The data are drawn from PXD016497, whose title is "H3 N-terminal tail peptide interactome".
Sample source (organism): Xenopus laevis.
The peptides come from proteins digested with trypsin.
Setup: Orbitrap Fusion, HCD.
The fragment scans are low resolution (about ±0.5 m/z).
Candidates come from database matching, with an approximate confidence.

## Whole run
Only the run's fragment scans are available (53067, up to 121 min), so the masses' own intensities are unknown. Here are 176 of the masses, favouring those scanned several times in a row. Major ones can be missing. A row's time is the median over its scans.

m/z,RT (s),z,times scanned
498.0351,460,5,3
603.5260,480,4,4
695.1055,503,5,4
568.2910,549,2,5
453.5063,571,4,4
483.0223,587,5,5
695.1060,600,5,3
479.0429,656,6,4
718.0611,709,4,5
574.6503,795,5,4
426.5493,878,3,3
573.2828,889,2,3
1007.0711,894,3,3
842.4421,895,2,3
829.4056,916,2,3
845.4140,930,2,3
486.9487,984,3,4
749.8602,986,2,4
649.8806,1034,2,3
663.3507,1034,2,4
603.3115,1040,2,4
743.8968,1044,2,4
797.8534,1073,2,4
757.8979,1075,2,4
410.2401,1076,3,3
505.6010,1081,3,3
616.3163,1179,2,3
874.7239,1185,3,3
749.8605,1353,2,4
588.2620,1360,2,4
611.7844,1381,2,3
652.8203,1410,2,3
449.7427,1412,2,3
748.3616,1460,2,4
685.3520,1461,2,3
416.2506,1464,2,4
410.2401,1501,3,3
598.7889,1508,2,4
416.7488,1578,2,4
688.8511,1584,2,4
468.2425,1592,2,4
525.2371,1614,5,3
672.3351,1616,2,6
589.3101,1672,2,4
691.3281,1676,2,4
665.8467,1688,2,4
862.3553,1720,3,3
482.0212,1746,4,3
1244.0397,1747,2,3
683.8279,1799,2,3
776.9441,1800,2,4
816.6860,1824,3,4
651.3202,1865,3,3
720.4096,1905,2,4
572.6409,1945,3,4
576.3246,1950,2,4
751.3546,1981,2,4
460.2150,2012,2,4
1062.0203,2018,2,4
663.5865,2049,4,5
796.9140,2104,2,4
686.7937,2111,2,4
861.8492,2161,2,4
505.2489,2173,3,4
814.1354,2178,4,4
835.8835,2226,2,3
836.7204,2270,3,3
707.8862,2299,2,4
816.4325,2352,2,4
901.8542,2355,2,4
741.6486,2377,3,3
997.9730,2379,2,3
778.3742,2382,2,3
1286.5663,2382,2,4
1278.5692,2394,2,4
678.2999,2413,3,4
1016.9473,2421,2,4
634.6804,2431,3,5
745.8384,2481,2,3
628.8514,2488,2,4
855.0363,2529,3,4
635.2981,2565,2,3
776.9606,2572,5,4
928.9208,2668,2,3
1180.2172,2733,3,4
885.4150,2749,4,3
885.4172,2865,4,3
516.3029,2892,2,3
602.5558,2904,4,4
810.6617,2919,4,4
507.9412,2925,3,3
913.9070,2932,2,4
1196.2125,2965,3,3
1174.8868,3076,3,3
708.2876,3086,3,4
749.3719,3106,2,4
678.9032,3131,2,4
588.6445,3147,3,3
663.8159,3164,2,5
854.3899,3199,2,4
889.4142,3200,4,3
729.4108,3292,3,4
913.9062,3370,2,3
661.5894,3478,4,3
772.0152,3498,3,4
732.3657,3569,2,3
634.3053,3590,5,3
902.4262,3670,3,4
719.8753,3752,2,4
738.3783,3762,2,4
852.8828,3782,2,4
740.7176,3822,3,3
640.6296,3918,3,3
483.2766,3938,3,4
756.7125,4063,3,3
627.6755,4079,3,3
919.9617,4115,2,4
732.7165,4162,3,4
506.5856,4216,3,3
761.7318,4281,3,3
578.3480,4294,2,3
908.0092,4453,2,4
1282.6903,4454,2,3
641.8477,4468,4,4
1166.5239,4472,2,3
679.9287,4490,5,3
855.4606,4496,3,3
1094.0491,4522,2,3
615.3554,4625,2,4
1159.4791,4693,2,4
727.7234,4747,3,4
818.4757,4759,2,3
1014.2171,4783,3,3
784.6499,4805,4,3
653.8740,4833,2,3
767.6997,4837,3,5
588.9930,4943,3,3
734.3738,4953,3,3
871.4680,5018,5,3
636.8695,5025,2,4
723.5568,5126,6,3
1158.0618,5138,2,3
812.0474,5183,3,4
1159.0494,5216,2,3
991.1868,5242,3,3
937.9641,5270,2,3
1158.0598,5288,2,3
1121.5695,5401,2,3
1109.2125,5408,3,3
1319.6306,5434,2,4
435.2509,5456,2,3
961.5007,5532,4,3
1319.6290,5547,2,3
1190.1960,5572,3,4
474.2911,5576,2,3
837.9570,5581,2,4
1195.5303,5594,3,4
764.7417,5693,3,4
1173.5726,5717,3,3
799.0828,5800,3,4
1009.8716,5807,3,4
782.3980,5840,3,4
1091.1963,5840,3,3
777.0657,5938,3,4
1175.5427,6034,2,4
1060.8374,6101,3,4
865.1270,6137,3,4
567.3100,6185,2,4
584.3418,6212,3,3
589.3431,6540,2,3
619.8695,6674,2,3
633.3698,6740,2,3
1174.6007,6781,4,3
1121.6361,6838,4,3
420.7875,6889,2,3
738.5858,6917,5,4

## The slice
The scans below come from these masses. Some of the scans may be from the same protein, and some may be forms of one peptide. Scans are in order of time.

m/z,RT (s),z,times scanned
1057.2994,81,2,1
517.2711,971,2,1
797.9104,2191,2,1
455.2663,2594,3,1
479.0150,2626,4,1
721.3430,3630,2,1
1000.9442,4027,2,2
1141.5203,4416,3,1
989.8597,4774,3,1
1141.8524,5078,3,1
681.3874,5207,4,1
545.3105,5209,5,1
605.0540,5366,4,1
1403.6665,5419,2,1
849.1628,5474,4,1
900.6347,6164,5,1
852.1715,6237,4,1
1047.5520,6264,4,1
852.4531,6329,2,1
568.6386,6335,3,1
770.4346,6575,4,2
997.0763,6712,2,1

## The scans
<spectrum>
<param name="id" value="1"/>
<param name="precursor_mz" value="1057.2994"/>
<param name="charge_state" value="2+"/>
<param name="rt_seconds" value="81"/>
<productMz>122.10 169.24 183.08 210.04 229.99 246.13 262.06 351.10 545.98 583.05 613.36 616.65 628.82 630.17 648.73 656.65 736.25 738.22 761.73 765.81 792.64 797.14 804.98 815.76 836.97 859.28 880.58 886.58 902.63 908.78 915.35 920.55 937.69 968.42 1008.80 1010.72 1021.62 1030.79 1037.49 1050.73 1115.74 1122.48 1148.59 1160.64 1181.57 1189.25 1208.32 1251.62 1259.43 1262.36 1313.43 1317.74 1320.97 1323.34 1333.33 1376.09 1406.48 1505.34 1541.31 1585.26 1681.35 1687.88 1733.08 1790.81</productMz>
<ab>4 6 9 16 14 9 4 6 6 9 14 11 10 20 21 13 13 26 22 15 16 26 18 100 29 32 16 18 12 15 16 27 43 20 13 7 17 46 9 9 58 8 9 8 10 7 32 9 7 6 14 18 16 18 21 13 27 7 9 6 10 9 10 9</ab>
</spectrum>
Ion assignments: nothing assigned
Call: unassigned

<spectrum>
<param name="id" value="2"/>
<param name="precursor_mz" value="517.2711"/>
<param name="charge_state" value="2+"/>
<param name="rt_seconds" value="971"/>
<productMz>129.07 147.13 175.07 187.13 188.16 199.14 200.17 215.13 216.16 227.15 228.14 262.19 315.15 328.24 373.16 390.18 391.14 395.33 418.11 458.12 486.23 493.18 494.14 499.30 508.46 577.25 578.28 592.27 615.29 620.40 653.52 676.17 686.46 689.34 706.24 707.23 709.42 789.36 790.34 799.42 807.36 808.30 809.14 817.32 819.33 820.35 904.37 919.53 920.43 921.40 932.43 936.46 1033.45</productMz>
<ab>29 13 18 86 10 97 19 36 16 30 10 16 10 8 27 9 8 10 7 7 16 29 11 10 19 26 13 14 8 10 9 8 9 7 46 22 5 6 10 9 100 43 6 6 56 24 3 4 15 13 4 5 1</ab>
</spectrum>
Ion assignments: 129.07 is y1-H2O | 147.13 is y1 | 199.14 is a2 | 227.15 is b2 | 262.19 is y2 | 328.24 is b3 | 373.16 is y3-NH3 | 390.18 is y3 | 395.33 is y7-H2O 2+ | 493.18 is y4 | 494.14 is y4 isotope | 508.46 is precursor-H2O 2+ | 592.27 is y5 | 689.34 is y6-NH3 | 706.24 is y6 | 707.23 is y6 isotope | 789.36 is y7-H2O | 790.34 is y7-NH3 | 807.36 is y7 | 808.30 is y7 isotope | 920.43 is y8
Call: LITNVCQDK - 99%

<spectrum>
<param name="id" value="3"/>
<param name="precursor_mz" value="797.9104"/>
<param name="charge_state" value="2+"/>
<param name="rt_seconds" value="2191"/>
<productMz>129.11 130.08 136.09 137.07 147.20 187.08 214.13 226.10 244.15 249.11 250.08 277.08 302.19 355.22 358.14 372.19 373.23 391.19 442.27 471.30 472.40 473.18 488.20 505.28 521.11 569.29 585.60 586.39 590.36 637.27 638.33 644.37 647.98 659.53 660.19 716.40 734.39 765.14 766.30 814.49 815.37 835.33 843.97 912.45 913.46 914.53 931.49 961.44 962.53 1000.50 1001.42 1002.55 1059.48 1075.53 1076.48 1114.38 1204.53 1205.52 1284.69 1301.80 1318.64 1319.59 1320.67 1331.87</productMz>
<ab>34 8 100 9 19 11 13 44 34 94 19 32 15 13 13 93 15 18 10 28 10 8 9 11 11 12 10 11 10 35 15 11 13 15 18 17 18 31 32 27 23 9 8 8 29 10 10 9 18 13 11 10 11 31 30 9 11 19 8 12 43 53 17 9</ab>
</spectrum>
Ion assignments: 129.11 is y1-H2O | 147.20 is y1 | 249.11 is a2 | 277.08 is b2 | 355.22 is y3-NH3 | 358.14 is y6 2+ | 372.19 is y3 | 391.19 is b3 | 471.30 is y4 | 472.40 is y4 isotope | 569.29 is y5-NH3 | 586.39 is y5 | 814.49 is y7 | 961.44 is y8 | 1075.53 is y9 | 1204.53 is y10 | 1205.52 is b10-H2O | 1318.64 is y11
Call: YINENFVEDVPKK - 99%

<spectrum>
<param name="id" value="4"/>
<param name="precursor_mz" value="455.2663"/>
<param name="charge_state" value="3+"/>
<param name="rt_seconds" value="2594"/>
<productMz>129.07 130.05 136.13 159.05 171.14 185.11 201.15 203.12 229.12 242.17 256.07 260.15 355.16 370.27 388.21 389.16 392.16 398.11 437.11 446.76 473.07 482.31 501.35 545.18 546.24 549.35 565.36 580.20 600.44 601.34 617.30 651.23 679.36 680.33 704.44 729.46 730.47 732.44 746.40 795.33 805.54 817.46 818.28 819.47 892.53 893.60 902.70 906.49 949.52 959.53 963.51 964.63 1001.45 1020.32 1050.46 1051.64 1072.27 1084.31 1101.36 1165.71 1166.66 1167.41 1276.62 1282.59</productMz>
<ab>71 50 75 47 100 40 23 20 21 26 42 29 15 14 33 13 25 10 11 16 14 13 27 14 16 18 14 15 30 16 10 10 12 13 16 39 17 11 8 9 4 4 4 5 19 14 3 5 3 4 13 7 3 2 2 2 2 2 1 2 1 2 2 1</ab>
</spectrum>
Ion assignments: 129.07 is y1-H2O | 136.13 is Y immonium | 171.14 is a2 | 242.17 is y2-H2O | 260.15 is y2 | 370.27 is y3-H2O | 388.21 is y3 | 446.76 is y7 2+ | 482.31 is y8 2+ | 501.35 is y4 | 600.44 is y5 | 617.30 is b6-H2O | 729.46 is y6 | 730.47 is y6 isotope | 746.40 is b7-H2O | 892.53 is y7 | 963.51 is y8 | 964.63 is y8 isotope | 1165.71 is y10 | 1166.66 is y10 isotope
Call: VVDSAYEVIKLK - 99%

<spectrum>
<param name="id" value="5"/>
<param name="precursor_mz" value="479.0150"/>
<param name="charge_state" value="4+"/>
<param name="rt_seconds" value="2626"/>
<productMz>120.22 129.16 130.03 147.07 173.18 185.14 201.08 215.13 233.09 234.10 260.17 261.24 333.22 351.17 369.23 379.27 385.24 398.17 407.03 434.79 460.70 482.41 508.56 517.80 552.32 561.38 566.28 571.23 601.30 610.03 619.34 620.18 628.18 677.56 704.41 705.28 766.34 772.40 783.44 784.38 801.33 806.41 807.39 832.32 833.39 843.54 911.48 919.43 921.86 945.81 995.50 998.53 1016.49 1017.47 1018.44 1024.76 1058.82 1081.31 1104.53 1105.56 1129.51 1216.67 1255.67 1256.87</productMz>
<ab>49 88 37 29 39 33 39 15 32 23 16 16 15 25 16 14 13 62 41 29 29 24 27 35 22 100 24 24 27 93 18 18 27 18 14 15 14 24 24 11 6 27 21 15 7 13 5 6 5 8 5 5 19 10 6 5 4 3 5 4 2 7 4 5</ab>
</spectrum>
Ion assignments: 120.22 is F immonium | 129.16 is y1-H2O | 147.07 is y1 | 233.09 is a2 | 261.24 is b2 | 333.22 is y3 | 460.70 is y8 2+ | 677.56 is y12 2+ | 705.28 is y6 | 766.34 is b7-H2O | 806.41 is y7 | 919.43 is y8 | 998.53 is y9-H2O | 1016.49 is y9 | 1017.47 is y9 isotope | 1129.51 is y10 | 1216.67 is y11
Call: LFAEVHSIPLTEKDVSK - 99%

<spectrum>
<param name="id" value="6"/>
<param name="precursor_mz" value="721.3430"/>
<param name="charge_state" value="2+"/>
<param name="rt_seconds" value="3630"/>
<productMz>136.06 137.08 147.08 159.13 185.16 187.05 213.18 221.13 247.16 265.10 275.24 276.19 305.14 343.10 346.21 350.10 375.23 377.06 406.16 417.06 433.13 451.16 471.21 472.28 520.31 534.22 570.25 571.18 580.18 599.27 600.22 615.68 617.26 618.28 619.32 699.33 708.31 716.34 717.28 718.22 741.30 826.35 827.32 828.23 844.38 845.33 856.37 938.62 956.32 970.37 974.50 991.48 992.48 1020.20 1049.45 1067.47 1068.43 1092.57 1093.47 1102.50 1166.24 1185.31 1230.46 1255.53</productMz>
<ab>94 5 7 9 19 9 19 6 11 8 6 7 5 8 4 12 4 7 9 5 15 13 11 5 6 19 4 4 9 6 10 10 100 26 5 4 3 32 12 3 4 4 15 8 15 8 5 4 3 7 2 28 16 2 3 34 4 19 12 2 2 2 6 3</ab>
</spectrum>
Ion assignments: 136.06 is Y immonium | 147.08 is y1 | 159.13 is a2 | 187.05 is b2 | 275.24 is y2 | 350.10 is b3 | 406.16 is y3 | 433.13 is b4-H2O | 451.16 is b4 | 520.31 is y4 | 570.25 is a5 | 580.18 is b5-H2O | 599.27 is y5-H2O | 600.22 is y5-NH3 | 617.26 is y5 | 618.28 is y5 isotope | 699.33 is y6-NH3 | 708.31 is b6-H2O | 716.34 is y6 | 717.28 is y6 isotope | 826.35 is y7-H2O | 827.32 is y7-NH3 | 828.23 is y7-NH3 isotope | 844.38 is y7 | 845.33 is y7 isotope | 974.50 is y8-NH3 | 991.48 is y8 | 992.48 is y8 isotope | 1092.57 is y9 | 1093.47 is y9 isotope | 1255.53 is y10
Call: DAYTFQVPNMQK - 99%

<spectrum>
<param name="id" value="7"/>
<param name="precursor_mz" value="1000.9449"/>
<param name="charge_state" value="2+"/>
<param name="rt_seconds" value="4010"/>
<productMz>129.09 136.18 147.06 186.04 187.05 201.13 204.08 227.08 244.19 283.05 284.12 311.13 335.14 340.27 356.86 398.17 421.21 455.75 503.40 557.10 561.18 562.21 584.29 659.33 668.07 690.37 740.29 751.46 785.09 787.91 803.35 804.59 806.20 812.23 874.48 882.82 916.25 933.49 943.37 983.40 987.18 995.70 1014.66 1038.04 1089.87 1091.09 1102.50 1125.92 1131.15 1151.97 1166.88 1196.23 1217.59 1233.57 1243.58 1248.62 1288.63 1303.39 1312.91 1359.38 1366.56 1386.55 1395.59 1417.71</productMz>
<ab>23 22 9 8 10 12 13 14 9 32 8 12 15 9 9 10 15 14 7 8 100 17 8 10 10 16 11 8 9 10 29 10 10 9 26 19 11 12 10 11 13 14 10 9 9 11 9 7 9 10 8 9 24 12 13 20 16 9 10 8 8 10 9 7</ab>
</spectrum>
Ion assignments: 129.09 is y1-H2O | 147.06 is y1 | 186.04 is y2-H2O | 187.05 is y2-NH3 | 204.08 is y2 | 283.05 is a2 | 311.13 is b2 | 335.14 is y3 | 398.17 is b3 | 561.18 is y5 | 562.21 is y5 isotope | 584.29 is b5 | 690.37 is y6 | 803.35 is y7 | 874.48 is y8 | 1102.50 is y10 | 1217.59 is y11 | 1288.63 is y12 | 1417.71 is y13
Call: YFSGEEADDIALEPEMGK - 99%

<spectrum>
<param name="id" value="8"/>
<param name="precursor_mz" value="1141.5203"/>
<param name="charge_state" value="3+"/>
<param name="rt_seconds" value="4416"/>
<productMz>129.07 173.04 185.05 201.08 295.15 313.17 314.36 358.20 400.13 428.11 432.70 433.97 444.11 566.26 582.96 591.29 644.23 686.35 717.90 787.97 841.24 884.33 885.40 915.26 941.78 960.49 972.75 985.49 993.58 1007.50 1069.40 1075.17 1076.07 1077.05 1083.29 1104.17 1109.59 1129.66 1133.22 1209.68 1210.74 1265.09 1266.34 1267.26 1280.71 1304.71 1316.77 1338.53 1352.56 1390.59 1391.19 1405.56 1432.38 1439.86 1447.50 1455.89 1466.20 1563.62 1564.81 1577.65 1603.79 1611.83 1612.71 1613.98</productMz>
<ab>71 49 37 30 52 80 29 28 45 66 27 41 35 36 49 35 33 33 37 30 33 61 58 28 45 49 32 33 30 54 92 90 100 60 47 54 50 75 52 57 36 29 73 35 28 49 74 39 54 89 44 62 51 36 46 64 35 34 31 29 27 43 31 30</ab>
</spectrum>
Ion assignments: 129.07 is y1-H2O | 173.04 is a2 | 201.08 is b2 | 644.23 is b6 | 686.35 is y6 | 884.33 is y8 | 972.75 is y17 2+ | 993.58 is b17-H2O 2+ | 1075.17 is y28 3+ | 1104.17 is y29 3+ | 1209.68 is y21 2+ | 1266.34 is y22 2+ | 1304.71 is y12 | 1316.77 is y23 2+ | 1390.59 is y24 2+ | 1455.89 is y25 2+ | 1563.62 is y27 2+ | 1611.83 is y28 2+
Call: ISPSQMFTLETDKYSQFDESGFPTHDTEGK - 90%

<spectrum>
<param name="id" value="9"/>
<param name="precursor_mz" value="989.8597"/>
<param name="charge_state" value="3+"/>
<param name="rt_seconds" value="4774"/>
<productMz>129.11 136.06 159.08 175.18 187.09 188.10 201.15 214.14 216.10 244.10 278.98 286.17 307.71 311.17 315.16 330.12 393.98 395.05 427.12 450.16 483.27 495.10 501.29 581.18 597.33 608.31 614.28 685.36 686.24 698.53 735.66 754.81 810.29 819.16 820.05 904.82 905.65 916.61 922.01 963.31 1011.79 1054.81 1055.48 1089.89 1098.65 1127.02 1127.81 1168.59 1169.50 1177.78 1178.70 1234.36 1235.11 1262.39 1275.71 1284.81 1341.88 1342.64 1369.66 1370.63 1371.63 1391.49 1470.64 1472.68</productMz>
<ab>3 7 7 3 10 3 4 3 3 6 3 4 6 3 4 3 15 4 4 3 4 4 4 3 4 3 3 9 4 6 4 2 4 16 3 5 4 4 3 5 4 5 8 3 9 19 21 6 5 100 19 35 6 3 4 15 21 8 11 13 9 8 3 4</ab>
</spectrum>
Ion assignments: 175.18 is y1 | 187.09 is b2 | 286.17 is b3 | 483.27 is b5-H2O | 501.29 is b5 | 819.16 is y14 2+ | 1011.79 is y18 2+ | 1098.65 is y20 2+ | 1127.02 is y21 2+ | 1177.78 is y22 2+ or b24 2+ | 1234.36 is y23 2+ | 1284.81 is y24 2+ | 1341.88 is y25 2+ | 1391.49 is y26 2+
Call: SVVNTITGSSNVGDQLPTGQLSVVPWRR - 99%

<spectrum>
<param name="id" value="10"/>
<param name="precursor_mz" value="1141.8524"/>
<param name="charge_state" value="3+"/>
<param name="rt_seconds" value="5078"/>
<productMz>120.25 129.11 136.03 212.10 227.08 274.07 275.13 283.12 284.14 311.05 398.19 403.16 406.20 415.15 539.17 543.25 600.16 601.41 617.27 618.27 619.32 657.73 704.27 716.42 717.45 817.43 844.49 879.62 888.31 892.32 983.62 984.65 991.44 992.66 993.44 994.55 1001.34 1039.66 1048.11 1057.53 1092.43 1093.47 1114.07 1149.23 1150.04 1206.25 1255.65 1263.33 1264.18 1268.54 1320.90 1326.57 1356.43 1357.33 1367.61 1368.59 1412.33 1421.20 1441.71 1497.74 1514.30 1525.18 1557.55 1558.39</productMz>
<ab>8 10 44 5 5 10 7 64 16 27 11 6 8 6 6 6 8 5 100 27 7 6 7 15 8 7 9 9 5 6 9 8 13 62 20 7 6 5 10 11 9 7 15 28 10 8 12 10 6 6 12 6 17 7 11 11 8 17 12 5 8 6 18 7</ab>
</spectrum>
Against scan 6, this peptide measures about 1981.86 Da heavier. Recurring here: scan 6's y3, y5, y6, y7, y8, y9 and y10.
Ion assignments: 129.11 is y1-H2O | 136.03 is Y immonium | 283.12 is a2 | 311.05 is b2 | 398.19 is b3 | 406.20 is y3 | 617.27 is y5 | 618.27 is y5 isotope | 716.42 is y6 | 717.45 is y6 isotope | 844.49 is y7 | 879.62 is y15 2+ | 983.62 is y17-H2O 2+ or b18-NH3 2+ | 991.44 is y8 | 992.66 is y17 2+ | 1048.11 is y18-H2O 2+ | 1092.43 is y9 | 1093.47 is y9 isotope | 1149.23 is y20 2+ | 1255.65 is y10 | 1263.33 is y22 2+ | 1320.90 is y23 2+ | 1326.57 is y11 | 1356.43 is y24 2+ | 1441.71 is y12 | 1557.55 is y28 2+
Call: YFSGEEADDIALEPEMGKDAYTFQVPNMQK - 99%

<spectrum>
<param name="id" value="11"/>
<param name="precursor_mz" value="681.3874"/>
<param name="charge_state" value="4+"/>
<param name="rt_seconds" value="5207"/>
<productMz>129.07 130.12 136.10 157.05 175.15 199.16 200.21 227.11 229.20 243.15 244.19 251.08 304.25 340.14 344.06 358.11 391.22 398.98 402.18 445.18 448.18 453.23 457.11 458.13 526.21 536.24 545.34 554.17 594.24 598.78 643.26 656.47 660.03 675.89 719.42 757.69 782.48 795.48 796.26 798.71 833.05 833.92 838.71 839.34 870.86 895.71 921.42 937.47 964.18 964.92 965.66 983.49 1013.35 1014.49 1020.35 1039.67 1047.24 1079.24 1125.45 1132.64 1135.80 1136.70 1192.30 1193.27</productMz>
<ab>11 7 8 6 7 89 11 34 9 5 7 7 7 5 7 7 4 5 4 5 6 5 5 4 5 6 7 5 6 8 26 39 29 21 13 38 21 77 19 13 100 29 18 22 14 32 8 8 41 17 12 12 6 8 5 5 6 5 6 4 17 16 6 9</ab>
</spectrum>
Ion assignments: 157.05 is y1-H2O | 175.15 is y1 | 199.16 is a2 | 227.11 is b2 | 340.14 is b3 | 453.23 is b4 | 545.34 is y5 | 598.78 is y11 2+ | 643.26 is y17 3+ | 656.47 is y12 2+ | 719.42 is y19 3+ | 757.69 is y20 3+ | 782.48 is y14 2+ | 795.48 is y21 3+ | 833.05 is y22 3+ or b14-H2O 2+ | 839.34 is y15 2+ | 870.86 is b15 2+ or y23 3+ | 895.71 is y16 2+ | 964.18 is y17 2+ | 983.49 is y9 | 1013.35 is y18 2+ | 1135.80 is y20 2+ | 1192.30 is y21 2+
Call: LIILDEVHLLHDDRGPVLESLVAR - 99%

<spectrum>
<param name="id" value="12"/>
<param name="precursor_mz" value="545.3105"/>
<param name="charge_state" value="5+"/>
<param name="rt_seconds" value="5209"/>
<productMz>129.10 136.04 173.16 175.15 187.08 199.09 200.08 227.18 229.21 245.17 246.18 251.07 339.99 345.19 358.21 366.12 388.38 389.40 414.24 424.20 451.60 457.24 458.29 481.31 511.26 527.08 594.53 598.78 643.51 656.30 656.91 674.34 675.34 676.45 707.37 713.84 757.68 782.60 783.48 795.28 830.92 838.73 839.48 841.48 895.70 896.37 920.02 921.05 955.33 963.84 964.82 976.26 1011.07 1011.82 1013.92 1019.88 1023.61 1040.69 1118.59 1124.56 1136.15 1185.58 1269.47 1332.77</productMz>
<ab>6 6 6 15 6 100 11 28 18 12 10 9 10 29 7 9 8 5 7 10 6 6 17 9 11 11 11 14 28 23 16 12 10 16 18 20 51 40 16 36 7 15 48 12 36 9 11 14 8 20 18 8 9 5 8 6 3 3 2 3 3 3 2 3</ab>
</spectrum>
The same neutral mass as scan 11, in a different charge state and at about the same time. Recurring here: that scan's b2, y1, y11 2+, y14 2+, y16 2+, y17 2+, y20 3+ and y21 3+.
Ion assignments: 173.16 is y3 2+ | 175.15 is y1 | 199.09 is a2 | 227.18 is b2 | 229.21 is y2-NH3 | 345.19 is y3 | 458.29 is y4 | 598.78 is y11 2+ | 656.30 is y12 2+ or y6-H2O | 674.34 is y6 | 713.84 is y13 2+ | 757.68 is y20 3+ | 782.60 is y14 2+ | 795.28 is y21 3+ | 895.70 is y16 2+ | 963.84 is y17 2+ | 1013.92 is y18 2+ | 1023.61 is y10-NH3 | 1040.69 is y10
Call: LIILDEVHLLHDDRGPVLESLVAR - 99%

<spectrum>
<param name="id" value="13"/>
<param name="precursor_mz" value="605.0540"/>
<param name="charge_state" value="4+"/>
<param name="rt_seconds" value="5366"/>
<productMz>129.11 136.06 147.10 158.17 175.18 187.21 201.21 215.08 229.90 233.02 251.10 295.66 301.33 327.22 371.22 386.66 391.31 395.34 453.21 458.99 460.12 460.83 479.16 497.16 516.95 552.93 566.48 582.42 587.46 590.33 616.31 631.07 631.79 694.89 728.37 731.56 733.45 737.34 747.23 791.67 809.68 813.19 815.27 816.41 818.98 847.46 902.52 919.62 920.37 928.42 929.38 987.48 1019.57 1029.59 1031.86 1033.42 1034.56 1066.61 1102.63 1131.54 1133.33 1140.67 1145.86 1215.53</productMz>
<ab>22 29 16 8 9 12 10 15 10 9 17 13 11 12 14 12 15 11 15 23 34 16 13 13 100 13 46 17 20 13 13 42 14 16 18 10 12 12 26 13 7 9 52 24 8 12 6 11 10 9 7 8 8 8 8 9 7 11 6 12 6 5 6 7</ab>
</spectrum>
Ion assignments: 129.11 is y1-H2O | 147.10 is y1 | 251.10 is b2 | 295.66 is b5 2+ | 371.22 is y3 | 386.66 is y10 3+ or b7-H2O 2+ | 453.21 is b4 | 460.12 is b8 2+ | 516.95 is b9 2+ | 566.48 is b10 2+ | 590.33 is b5 | 631.07 is b11 2+ | 694.89 is b12 2+ | 728.37 is y6 | 815.27 is y7 | 816.41 is y7 isotope | 928.42 is y8 | 929.38 is y8 isotope | 1029.59 is y9 | 1131.54 is b10 | 1140.67 is y20 2+
Call: HLSDHLSELVEQTLSDLEHSK - 99%

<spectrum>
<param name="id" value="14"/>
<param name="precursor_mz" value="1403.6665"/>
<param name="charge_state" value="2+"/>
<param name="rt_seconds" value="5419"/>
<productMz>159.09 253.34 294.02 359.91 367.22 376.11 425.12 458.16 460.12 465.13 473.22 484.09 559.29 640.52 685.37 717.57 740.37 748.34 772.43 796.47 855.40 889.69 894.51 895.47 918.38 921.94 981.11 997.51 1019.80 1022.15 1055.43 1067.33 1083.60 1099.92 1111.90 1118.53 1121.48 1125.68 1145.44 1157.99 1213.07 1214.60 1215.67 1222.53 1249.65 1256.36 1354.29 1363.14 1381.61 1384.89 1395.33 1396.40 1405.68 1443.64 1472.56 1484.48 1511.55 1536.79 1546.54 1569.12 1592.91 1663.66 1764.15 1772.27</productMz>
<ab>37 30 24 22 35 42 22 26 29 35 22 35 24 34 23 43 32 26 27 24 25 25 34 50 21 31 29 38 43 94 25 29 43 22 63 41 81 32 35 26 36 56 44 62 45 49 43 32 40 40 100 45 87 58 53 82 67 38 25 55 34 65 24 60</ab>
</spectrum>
Ion assignments: 159.09 is W immonium | 367.22 is b3 | 376.11 is y3 | 473.22 is y4-H2O | 796.47 is b7 | 894.51 is y9 | 1055.43 is b9-NH3 | 1121.48 is y11 | 1214.60 is b11 | 1215.67 is b11 isotope | 1222.53 is y12 | 1592.91 is y15 | 1663.66 is y16
Call: HDNSTLQFEAAWALTNIASGTSDQTK - 90%

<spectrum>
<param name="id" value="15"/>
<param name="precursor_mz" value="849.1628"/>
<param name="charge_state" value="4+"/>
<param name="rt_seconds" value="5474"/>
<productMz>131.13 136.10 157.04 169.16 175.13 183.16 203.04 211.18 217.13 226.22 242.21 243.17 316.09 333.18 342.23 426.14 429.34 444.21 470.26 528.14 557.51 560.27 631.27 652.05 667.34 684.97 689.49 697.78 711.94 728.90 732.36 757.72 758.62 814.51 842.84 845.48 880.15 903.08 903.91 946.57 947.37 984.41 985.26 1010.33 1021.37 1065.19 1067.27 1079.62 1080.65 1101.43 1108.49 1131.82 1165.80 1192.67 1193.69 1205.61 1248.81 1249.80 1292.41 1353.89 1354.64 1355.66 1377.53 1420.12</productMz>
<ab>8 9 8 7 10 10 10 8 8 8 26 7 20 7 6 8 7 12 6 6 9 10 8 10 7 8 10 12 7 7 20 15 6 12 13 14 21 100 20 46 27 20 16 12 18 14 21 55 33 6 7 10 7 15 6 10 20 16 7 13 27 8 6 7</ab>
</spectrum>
Ion assignments: 157.04 is y1-H2O | 175.13 is y1 | 203.04 is b2 | 316.09 is b3 | 426.14 is b4-H2O | 444.21 is b4 | 560.27 is y5 | 711.94 is y19 3+ | 732.36 is y7 | 845.48 is y8 | 903.08 is y24 3+ | 946.57 is y25 3+ | 984.41 is y26 3+ | 1067.27 is y19 2+ | 1079.62 is y10 | 1080.65 is y10 isotope | 1101.43 is b19 2+ | 1131.82 is y20 2+ | 1192.67 is y11 | 1193.69 is y11 isotope | 1248.81 is y22 2+ | 1353.89 is y24 2+
Call: SDLQLMPLSFEKDDDSNEHISFITAASNLR - 99%

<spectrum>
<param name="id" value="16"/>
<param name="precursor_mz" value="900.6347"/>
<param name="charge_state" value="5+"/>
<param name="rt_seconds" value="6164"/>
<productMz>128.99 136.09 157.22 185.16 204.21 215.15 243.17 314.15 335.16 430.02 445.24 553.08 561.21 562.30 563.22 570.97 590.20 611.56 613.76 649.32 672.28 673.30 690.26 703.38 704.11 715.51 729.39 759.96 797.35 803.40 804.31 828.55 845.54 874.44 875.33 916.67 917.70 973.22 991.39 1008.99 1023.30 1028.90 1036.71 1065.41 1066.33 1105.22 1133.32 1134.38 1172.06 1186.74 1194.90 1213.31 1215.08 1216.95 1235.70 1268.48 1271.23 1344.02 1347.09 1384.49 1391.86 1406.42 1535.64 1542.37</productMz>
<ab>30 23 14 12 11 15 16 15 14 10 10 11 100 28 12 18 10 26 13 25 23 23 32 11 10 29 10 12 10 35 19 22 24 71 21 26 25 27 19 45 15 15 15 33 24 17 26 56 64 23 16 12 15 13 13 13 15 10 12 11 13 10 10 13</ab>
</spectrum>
Against scan 7, this peptide measures about 2498.26 Da heavier. Recurring here: scan 7's y2, y3, y5, y6, y7 and y8.
Ion assignments: 128.99 is y1-H2O | 136.09 is Y immonium | 204.21 is y2 | 215.15 is a2 | 243.17 is b2 | 314.15 is b3 | 335.16 is y3 | 561.21 is y5 | 562.30 is y5 isotope | 672.28 is y6-H2O | 673.30 is y6-NH3 | 690.26 is y6 | 803.40 is y7 | 804.31 is y7 isotope | 845.54 is b14 2+ | 874.44 is y8 | 875.33 is y8 isotope | 916.67 is b16 2+ | 973.22 is b17 2+ | 1008.99 is b18 2+ | 1133.32 is b30 3+ | 1535.64 is b13-NH3
Call: IEALQTHDNHMVYHAALALIEKYFSGEEADDIALEPEMGK - 90%

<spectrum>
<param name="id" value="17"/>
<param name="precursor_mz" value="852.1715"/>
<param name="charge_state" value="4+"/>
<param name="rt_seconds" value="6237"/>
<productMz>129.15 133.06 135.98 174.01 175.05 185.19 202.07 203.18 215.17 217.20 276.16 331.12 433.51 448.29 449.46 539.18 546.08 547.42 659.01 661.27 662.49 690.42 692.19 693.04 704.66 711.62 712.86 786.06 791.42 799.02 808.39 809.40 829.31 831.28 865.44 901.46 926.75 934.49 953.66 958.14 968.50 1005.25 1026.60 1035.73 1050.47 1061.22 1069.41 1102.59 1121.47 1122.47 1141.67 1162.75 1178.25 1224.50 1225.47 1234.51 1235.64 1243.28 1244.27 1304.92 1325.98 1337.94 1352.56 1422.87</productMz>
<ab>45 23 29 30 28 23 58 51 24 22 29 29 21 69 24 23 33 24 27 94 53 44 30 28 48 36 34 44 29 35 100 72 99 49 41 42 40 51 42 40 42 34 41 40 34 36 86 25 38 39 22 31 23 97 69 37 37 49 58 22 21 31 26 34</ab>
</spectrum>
Ion assignments: 135.98 is Y immonium | 174.01 is a2 | 202.07 is b2 | 276.16 is y2 | 331.12 is b3 | 448.29 is y4 | 449.46 is y4 isotope | 547.42 is y5 | 661.27 is y6 | 690.42 is b17 3+ | 791.42 is y7-NH3 | 808.39 is y7 | 829.31 is b21 3+ | 901.46 is y23 3+ | 926.75 is y16 2+ | 934.49 is y24 3+ | 1050.47 is y9 | 1121.47 is y10 | 1224.50 is y11 | 1225.47 is y11 isotope | 1243.28 is b21 2+
Call: NSEFQVHEIVSHFLYTHLCAEIFNVATTR - 99%

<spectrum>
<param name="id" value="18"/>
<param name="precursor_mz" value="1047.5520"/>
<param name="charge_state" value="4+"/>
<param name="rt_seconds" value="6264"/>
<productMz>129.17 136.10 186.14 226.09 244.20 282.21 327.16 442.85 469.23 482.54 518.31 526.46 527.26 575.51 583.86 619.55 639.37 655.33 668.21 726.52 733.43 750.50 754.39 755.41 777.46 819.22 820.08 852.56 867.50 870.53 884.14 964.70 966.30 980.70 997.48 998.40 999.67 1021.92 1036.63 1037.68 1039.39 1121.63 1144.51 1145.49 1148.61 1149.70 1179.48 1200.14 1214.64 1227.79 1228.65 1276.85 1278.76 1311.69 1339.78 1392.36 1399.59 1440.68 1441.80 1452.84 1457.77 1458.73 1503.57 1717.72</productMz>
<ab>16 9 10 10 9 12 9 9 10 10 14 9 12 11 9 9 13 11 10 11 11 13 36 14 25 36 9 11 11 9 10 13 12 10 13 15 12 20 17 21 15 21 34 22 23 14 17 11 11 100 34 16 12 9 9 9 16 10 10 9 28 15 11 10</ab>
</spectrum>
Ion assignments: 129.17 is y1-H2O | 518.31 is b10 2+ | 655.33 is b6 | 733.43 is y6 | 754.39 is b7 | 755.41 is b7 isotope | 819.22 is y21 3+ | 852.56 is y22 3+ | 964.70 is y16 2+ or b9 | 999.67 is b19-H2O 2+ | 1144.51 is y9 | 1145.49 is y9 isotope | 1148.61 is b11 | 1149.70 is b11 isotope | 1179.48 is y20 2+ | 1227.79 is y21 2+ | 1276.85 is b12 | 1399.59 is y24 2+ | 1440.68 is y12-NH3 | 1441.80 is y12-NH3 isotope | 1457.77 is y12 | 1458.73 is y12 isotope
Call: SPQDKVVPIAIQLNQTPGEENPIFLPTDPKWDWTLAK isolated at M+1 - 65% / SPQDKVVPIAIQLNQTPGEEN(deam)PIFLPTDPKWDWTLAK - 15%

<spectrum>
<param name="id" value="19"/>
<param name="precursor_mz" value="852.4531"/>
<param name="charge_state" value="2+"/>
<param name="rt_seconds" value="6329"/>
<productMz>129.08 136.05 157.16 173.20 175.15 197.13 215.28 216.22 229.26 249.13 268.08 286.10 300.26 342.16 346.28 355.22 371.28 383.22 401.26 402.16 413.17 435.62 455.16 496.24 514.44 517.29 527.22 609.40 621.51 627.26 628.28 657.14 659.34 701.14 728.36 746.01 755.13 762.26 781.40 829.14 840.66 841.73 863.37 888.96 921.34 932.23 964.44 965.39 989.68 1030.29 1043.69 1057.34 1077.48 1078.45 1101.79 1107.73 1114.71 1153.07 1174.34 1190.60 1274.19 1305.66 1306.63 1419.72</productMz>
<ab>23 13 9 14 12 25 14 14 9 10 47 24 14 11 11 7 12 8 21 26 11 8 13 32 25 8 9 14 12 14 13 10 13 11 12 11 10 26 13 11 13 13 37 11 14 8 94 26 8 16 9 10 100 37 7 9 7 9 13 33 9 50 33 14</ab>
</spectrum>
Ion assignments: 157.16 is y1-H2O | 175.15 is y1 | 197.13 is b2-H2O | 268.08 is b3-H2O | 286.10 is b3 | 371.28 is a4 | 402.16 is y3 | 496.24 is b5-H2O | 517.29 is y4 | 609.40 is b6-H2O | 627.26 is b6 | 659.34 is y6 | 762.26 is y7 | 863.37 is y8 | 964.44 is y9 | 965.39 is y9 isotope | 1077.48 is y10 | 1078.45 is y10 isotope | 1190.60 is y11 | 1305.66 is y12 | 1306.63 is y12 isotope
Call: LTAIDILTTCAADVQR - 99%

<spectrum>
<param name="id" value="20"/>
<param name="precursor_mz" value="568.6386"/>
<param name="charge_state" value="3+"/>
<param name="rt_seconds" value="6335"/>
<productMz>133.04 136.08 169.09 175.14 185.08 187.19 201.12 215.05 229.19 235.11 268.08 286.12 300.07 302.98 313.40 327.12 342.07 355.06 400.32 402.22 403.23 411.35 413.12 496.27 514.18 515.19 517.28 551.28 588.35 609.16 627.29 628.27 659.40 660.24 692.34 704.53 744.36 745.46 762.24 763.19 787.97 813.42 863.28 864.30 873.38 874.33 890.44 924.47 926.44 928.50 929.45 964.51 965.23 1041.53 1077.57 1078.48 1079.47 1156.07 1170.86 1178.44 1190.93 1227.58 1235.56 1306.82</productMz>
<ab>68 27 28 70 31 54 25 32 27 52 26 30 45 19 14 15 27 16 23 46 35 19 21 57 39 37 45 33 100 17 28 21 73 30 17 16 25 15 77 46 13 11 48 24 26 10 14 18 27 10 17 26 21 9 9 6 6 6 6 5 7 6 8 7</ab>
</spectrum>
Same neutral mass as scan 19, in a different charge state and at about the same time. Recurring here: that scan's y1, y3, y4, y6, y7, y8, y9 and y10.
Ion assignments: 175.14 is y1 | 187.19 is a2 | 215.05 is b2 | 268.08 is b3-H2O | 286.12 is b3 | 302.98 is y2 | 402.22 is y3 | 496.27 is b5-H2O | 514.18 is b5 | 517.28 is y4 | 588.35 is y5 | 609.16 is b6-H2O | 627.29 is b6 | 659.40 is y6 | 660.24 is y6 isotope | 692.34 is b14-H2O 2+ | 744.36 is y7-H2O | 762.24 is y7 | 763.19 is y7 isotope | 863.28 is y8 | 864.30 is y8 isotope | 924.47 is b9-H2O | 964.51 is y9 | 1077.57 is y10 | 1078.48 is y10 isotope
Call: LTAIDILTTCAADVQR - 99%

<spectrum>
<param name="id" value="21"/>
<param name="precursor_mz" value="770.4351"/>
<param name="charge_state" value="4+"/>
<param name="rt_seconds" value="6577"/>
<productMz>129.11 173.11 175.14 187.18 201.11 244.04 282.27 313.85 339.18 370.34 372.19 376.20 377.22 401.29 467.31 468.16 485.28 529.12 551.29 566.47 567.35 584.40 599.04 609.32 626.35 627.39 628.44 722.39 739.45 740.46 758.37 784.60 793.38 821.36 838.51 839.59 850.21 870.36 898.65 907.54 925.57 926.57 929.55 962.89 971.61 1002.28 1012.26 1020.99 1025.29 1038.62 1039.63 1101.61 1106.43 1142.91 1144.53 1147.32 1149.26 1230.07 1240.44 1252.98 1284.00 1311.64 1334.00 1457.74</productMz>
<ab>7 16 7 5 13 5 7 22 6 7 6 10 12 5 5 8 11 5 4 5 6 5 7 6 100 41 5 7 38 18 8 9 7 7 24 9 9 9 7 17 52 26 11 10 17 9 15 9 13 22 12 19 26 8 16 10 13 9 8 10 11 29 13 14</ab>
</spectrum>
Ion assignments: 173.11 is a2 | 175.14 is y1 | 201.11 is b2 | 313.85 is y5 2+ | 370.34 is y6 2+ | 372.19 is b4 | 401.29 is y3 | 467.31 is b5-H2O | 468.16 is b5-NH3 | 485.28 is b5 | 567.35 is b6-NH3 | 584.40 is b6 | 609.32 is y5-NH3 | 626.35 is y5 | 627.39 is y5 isotope | 739.45 is y6 | 740.46 is y6 isotope | 758.37 is b15 2+ | 784.60 is b16-H2O 2+ | 793.38 is b16 2+ | 838.51 is y7 | 839.59 is y7 isotope | 850.21 is b17 2+ | 898.65 is b18-H2O 2+ | 907.54 is b18 2+ or y8-H2O | 925.57 is y8 | 926.57 is y8 isotope | 971.61 is b20 2+ | 1020.99 is b21 2+ | 1038.62 is y9 | 1039.63 is y9 isotope
Call: TVGNIVTGTDKQTQAAIDAGVLSVLPQLLR - 99%

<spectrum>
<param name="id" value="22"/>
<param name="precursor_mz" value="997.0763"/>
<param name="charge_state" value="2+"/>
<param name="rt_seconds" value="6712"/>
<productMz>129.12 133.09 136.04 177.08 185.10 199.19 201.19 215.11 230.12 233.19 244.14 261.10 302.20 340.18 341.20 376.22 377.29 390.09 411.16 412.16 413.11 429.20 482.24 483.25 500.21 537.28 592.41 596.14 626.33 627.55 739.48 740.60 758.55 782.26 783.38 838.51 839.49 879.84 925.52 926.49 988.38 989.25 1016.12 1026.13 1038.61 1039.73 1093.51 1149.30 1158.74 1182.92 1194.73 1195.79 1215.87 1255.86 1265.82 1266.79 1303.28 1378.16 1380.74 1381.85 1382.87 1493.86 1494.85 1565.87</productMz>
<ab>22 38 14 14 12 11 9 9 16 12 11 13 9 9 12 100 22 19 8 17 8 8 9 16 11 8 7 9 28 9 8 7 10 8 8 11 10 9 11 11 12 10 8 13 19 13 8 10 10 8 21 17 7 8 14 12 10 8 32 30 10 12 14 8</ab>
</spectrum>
Against scan 21, the neutral mass is about 1085.57 Da lighter. Recurring here: scan 21's y5, y6, y7, y8 and y9.
Ion assignments: 230.12 is b2 | 340.18 is b3-H2O | 341.20 is b3-NH3 | 411.16 is b4-H2O | 412.16 is b4-NH3 | 429.20 is b4 | 482.24 is b5-H2O | 483.25 is b5-NH3 | 500.21 is b5 | 626.33 is y5 | 739.48 is y6 | 782.26 is b8-NH3 | 838.51 is y7 | 925.52 is y8 | 1038.61 is y9 | 1039.73 is y9 isotope | 1194.73 is y11 | 1195.79 is y11 isotope | 1265.82 is y12 | 1266.79 is y12 isotope | 1380.74 is y13 | 1381.85 is y13 isotope | 1493.86 is y14 | 1494.85 is y14 isotope
Call: QTQAAIDAGVLSVLPQLLR - 99%

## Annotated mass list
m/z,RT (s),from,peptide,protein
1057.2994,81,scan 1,not assigned,-
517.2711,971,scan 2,LITNVCQDK,ldhb (or a close relative)
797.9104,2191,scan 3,YINENFVEDVPKK,alox12b.S
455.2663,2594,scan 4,VVDSAYEVIKLK,ldhb (or a close relative)
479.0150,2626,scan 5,LFAEVHSIPLTEKDVSK,uba6.L
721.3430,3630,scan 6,DAYTFQVPNMQK,kpna1 (or a close relative)
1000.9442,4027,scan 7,YFSGEEADDIALEPEMGK,kpna1
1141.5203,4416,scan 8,ISPSQMFTLETDKYSQFDESGFPTHDTEGK,cars1
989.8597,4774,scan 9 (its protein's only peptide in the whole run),SVVNTITGSSNVGDQLPTGQLSVVPWRR,ap3m2.S (rests on one peptide)
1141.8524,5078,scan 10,YFSGEEADDIALEPEMGKDAYTFQVPNMQK,kpna1
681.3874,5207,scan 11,LIILDEVHLLHDDRGPVLESLVAR,snrnp200.S
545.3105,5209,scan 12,LIILDEVHLLHDDRGPVLESLVAR,snrnp200.S
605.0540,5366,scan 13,HLSDHLSELVEQTLSDLEHSK,snrnp200.S
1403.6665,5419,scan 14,HDNSTLQFEAAWALTNIASGTSDQTK,kpna1
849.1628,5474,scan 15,SDLQLMPLSFEKDDDSNEHISFITAASNLR,uba6.L
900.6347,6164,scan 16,IEALQTHDNHMVYHAALALIEKYFSGEEADDIALEPEMGK,kpna1
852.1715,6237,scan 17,NSEFQVHEIVSHFLYTHLCAEIFNVATTR,alox12b.S
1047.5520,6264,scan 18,SPQDKVVPIAIQLNQTPGEENPIFLPTDPKWDWTLAK isolated at M+1 (uncertain),"alox12b.S, if the peptide is right"
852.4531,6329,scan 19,LTAIDILTTCAADVQR,snrnp200.S
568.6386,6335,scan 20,LTAIDILTTCAADVQR,snrnp200.S
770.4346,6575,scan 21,TVGNIVTGTDKQTQAAIDAGVLSVLPQLLR,kpna1 (or a close relative)
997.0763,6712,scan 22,QTQAAIDAGVLSVLPQLLR,kpna1 (or a close relative)

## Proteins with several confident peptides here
- Scans 2 and 4: 2 peptides of L-lactate dehydrogenase B chain (ldhb, P42119). These scans cover residues 8-16 and 235-246 of its 334 residues. Each could also come from a close relative.
- Scans 3 and 17: 2 peptides of Arachidonate 12-lipoxygenase, 12R type S homeolog (alox12b.S, Q5FWK8). These scans cover residues 356-384 and 617-629 of its 670 residues. Scan 18 may belong here too.
- Scans 5 and 15: 2 peptides of Ubiquitin-like modifier-activating enzyme 6 (uba6.L, A0A8J1MZ58). These scans cover residues 741-757 and 817-846 of its 1029 residues.
- Scans 6, 7, 10, 14, 16, 21 and 22: 7 peptides of Importin subunit alpha-5 (kpna1, P52170). These scans cover residues 128-153, 309-338 and 466-517 of its 522 residues. 3 of the peptides could also come from a close relative.
- Scans 11, 12, 13, 19 and 20: 3 peptides of U5 small nuclear ribonucleoprotein 200 kDa helicase (snrnp200.S, A0A1L8GS40). These scans cover residues 610-633, 1570-1585 and 1779-1799 of its 2135 residues.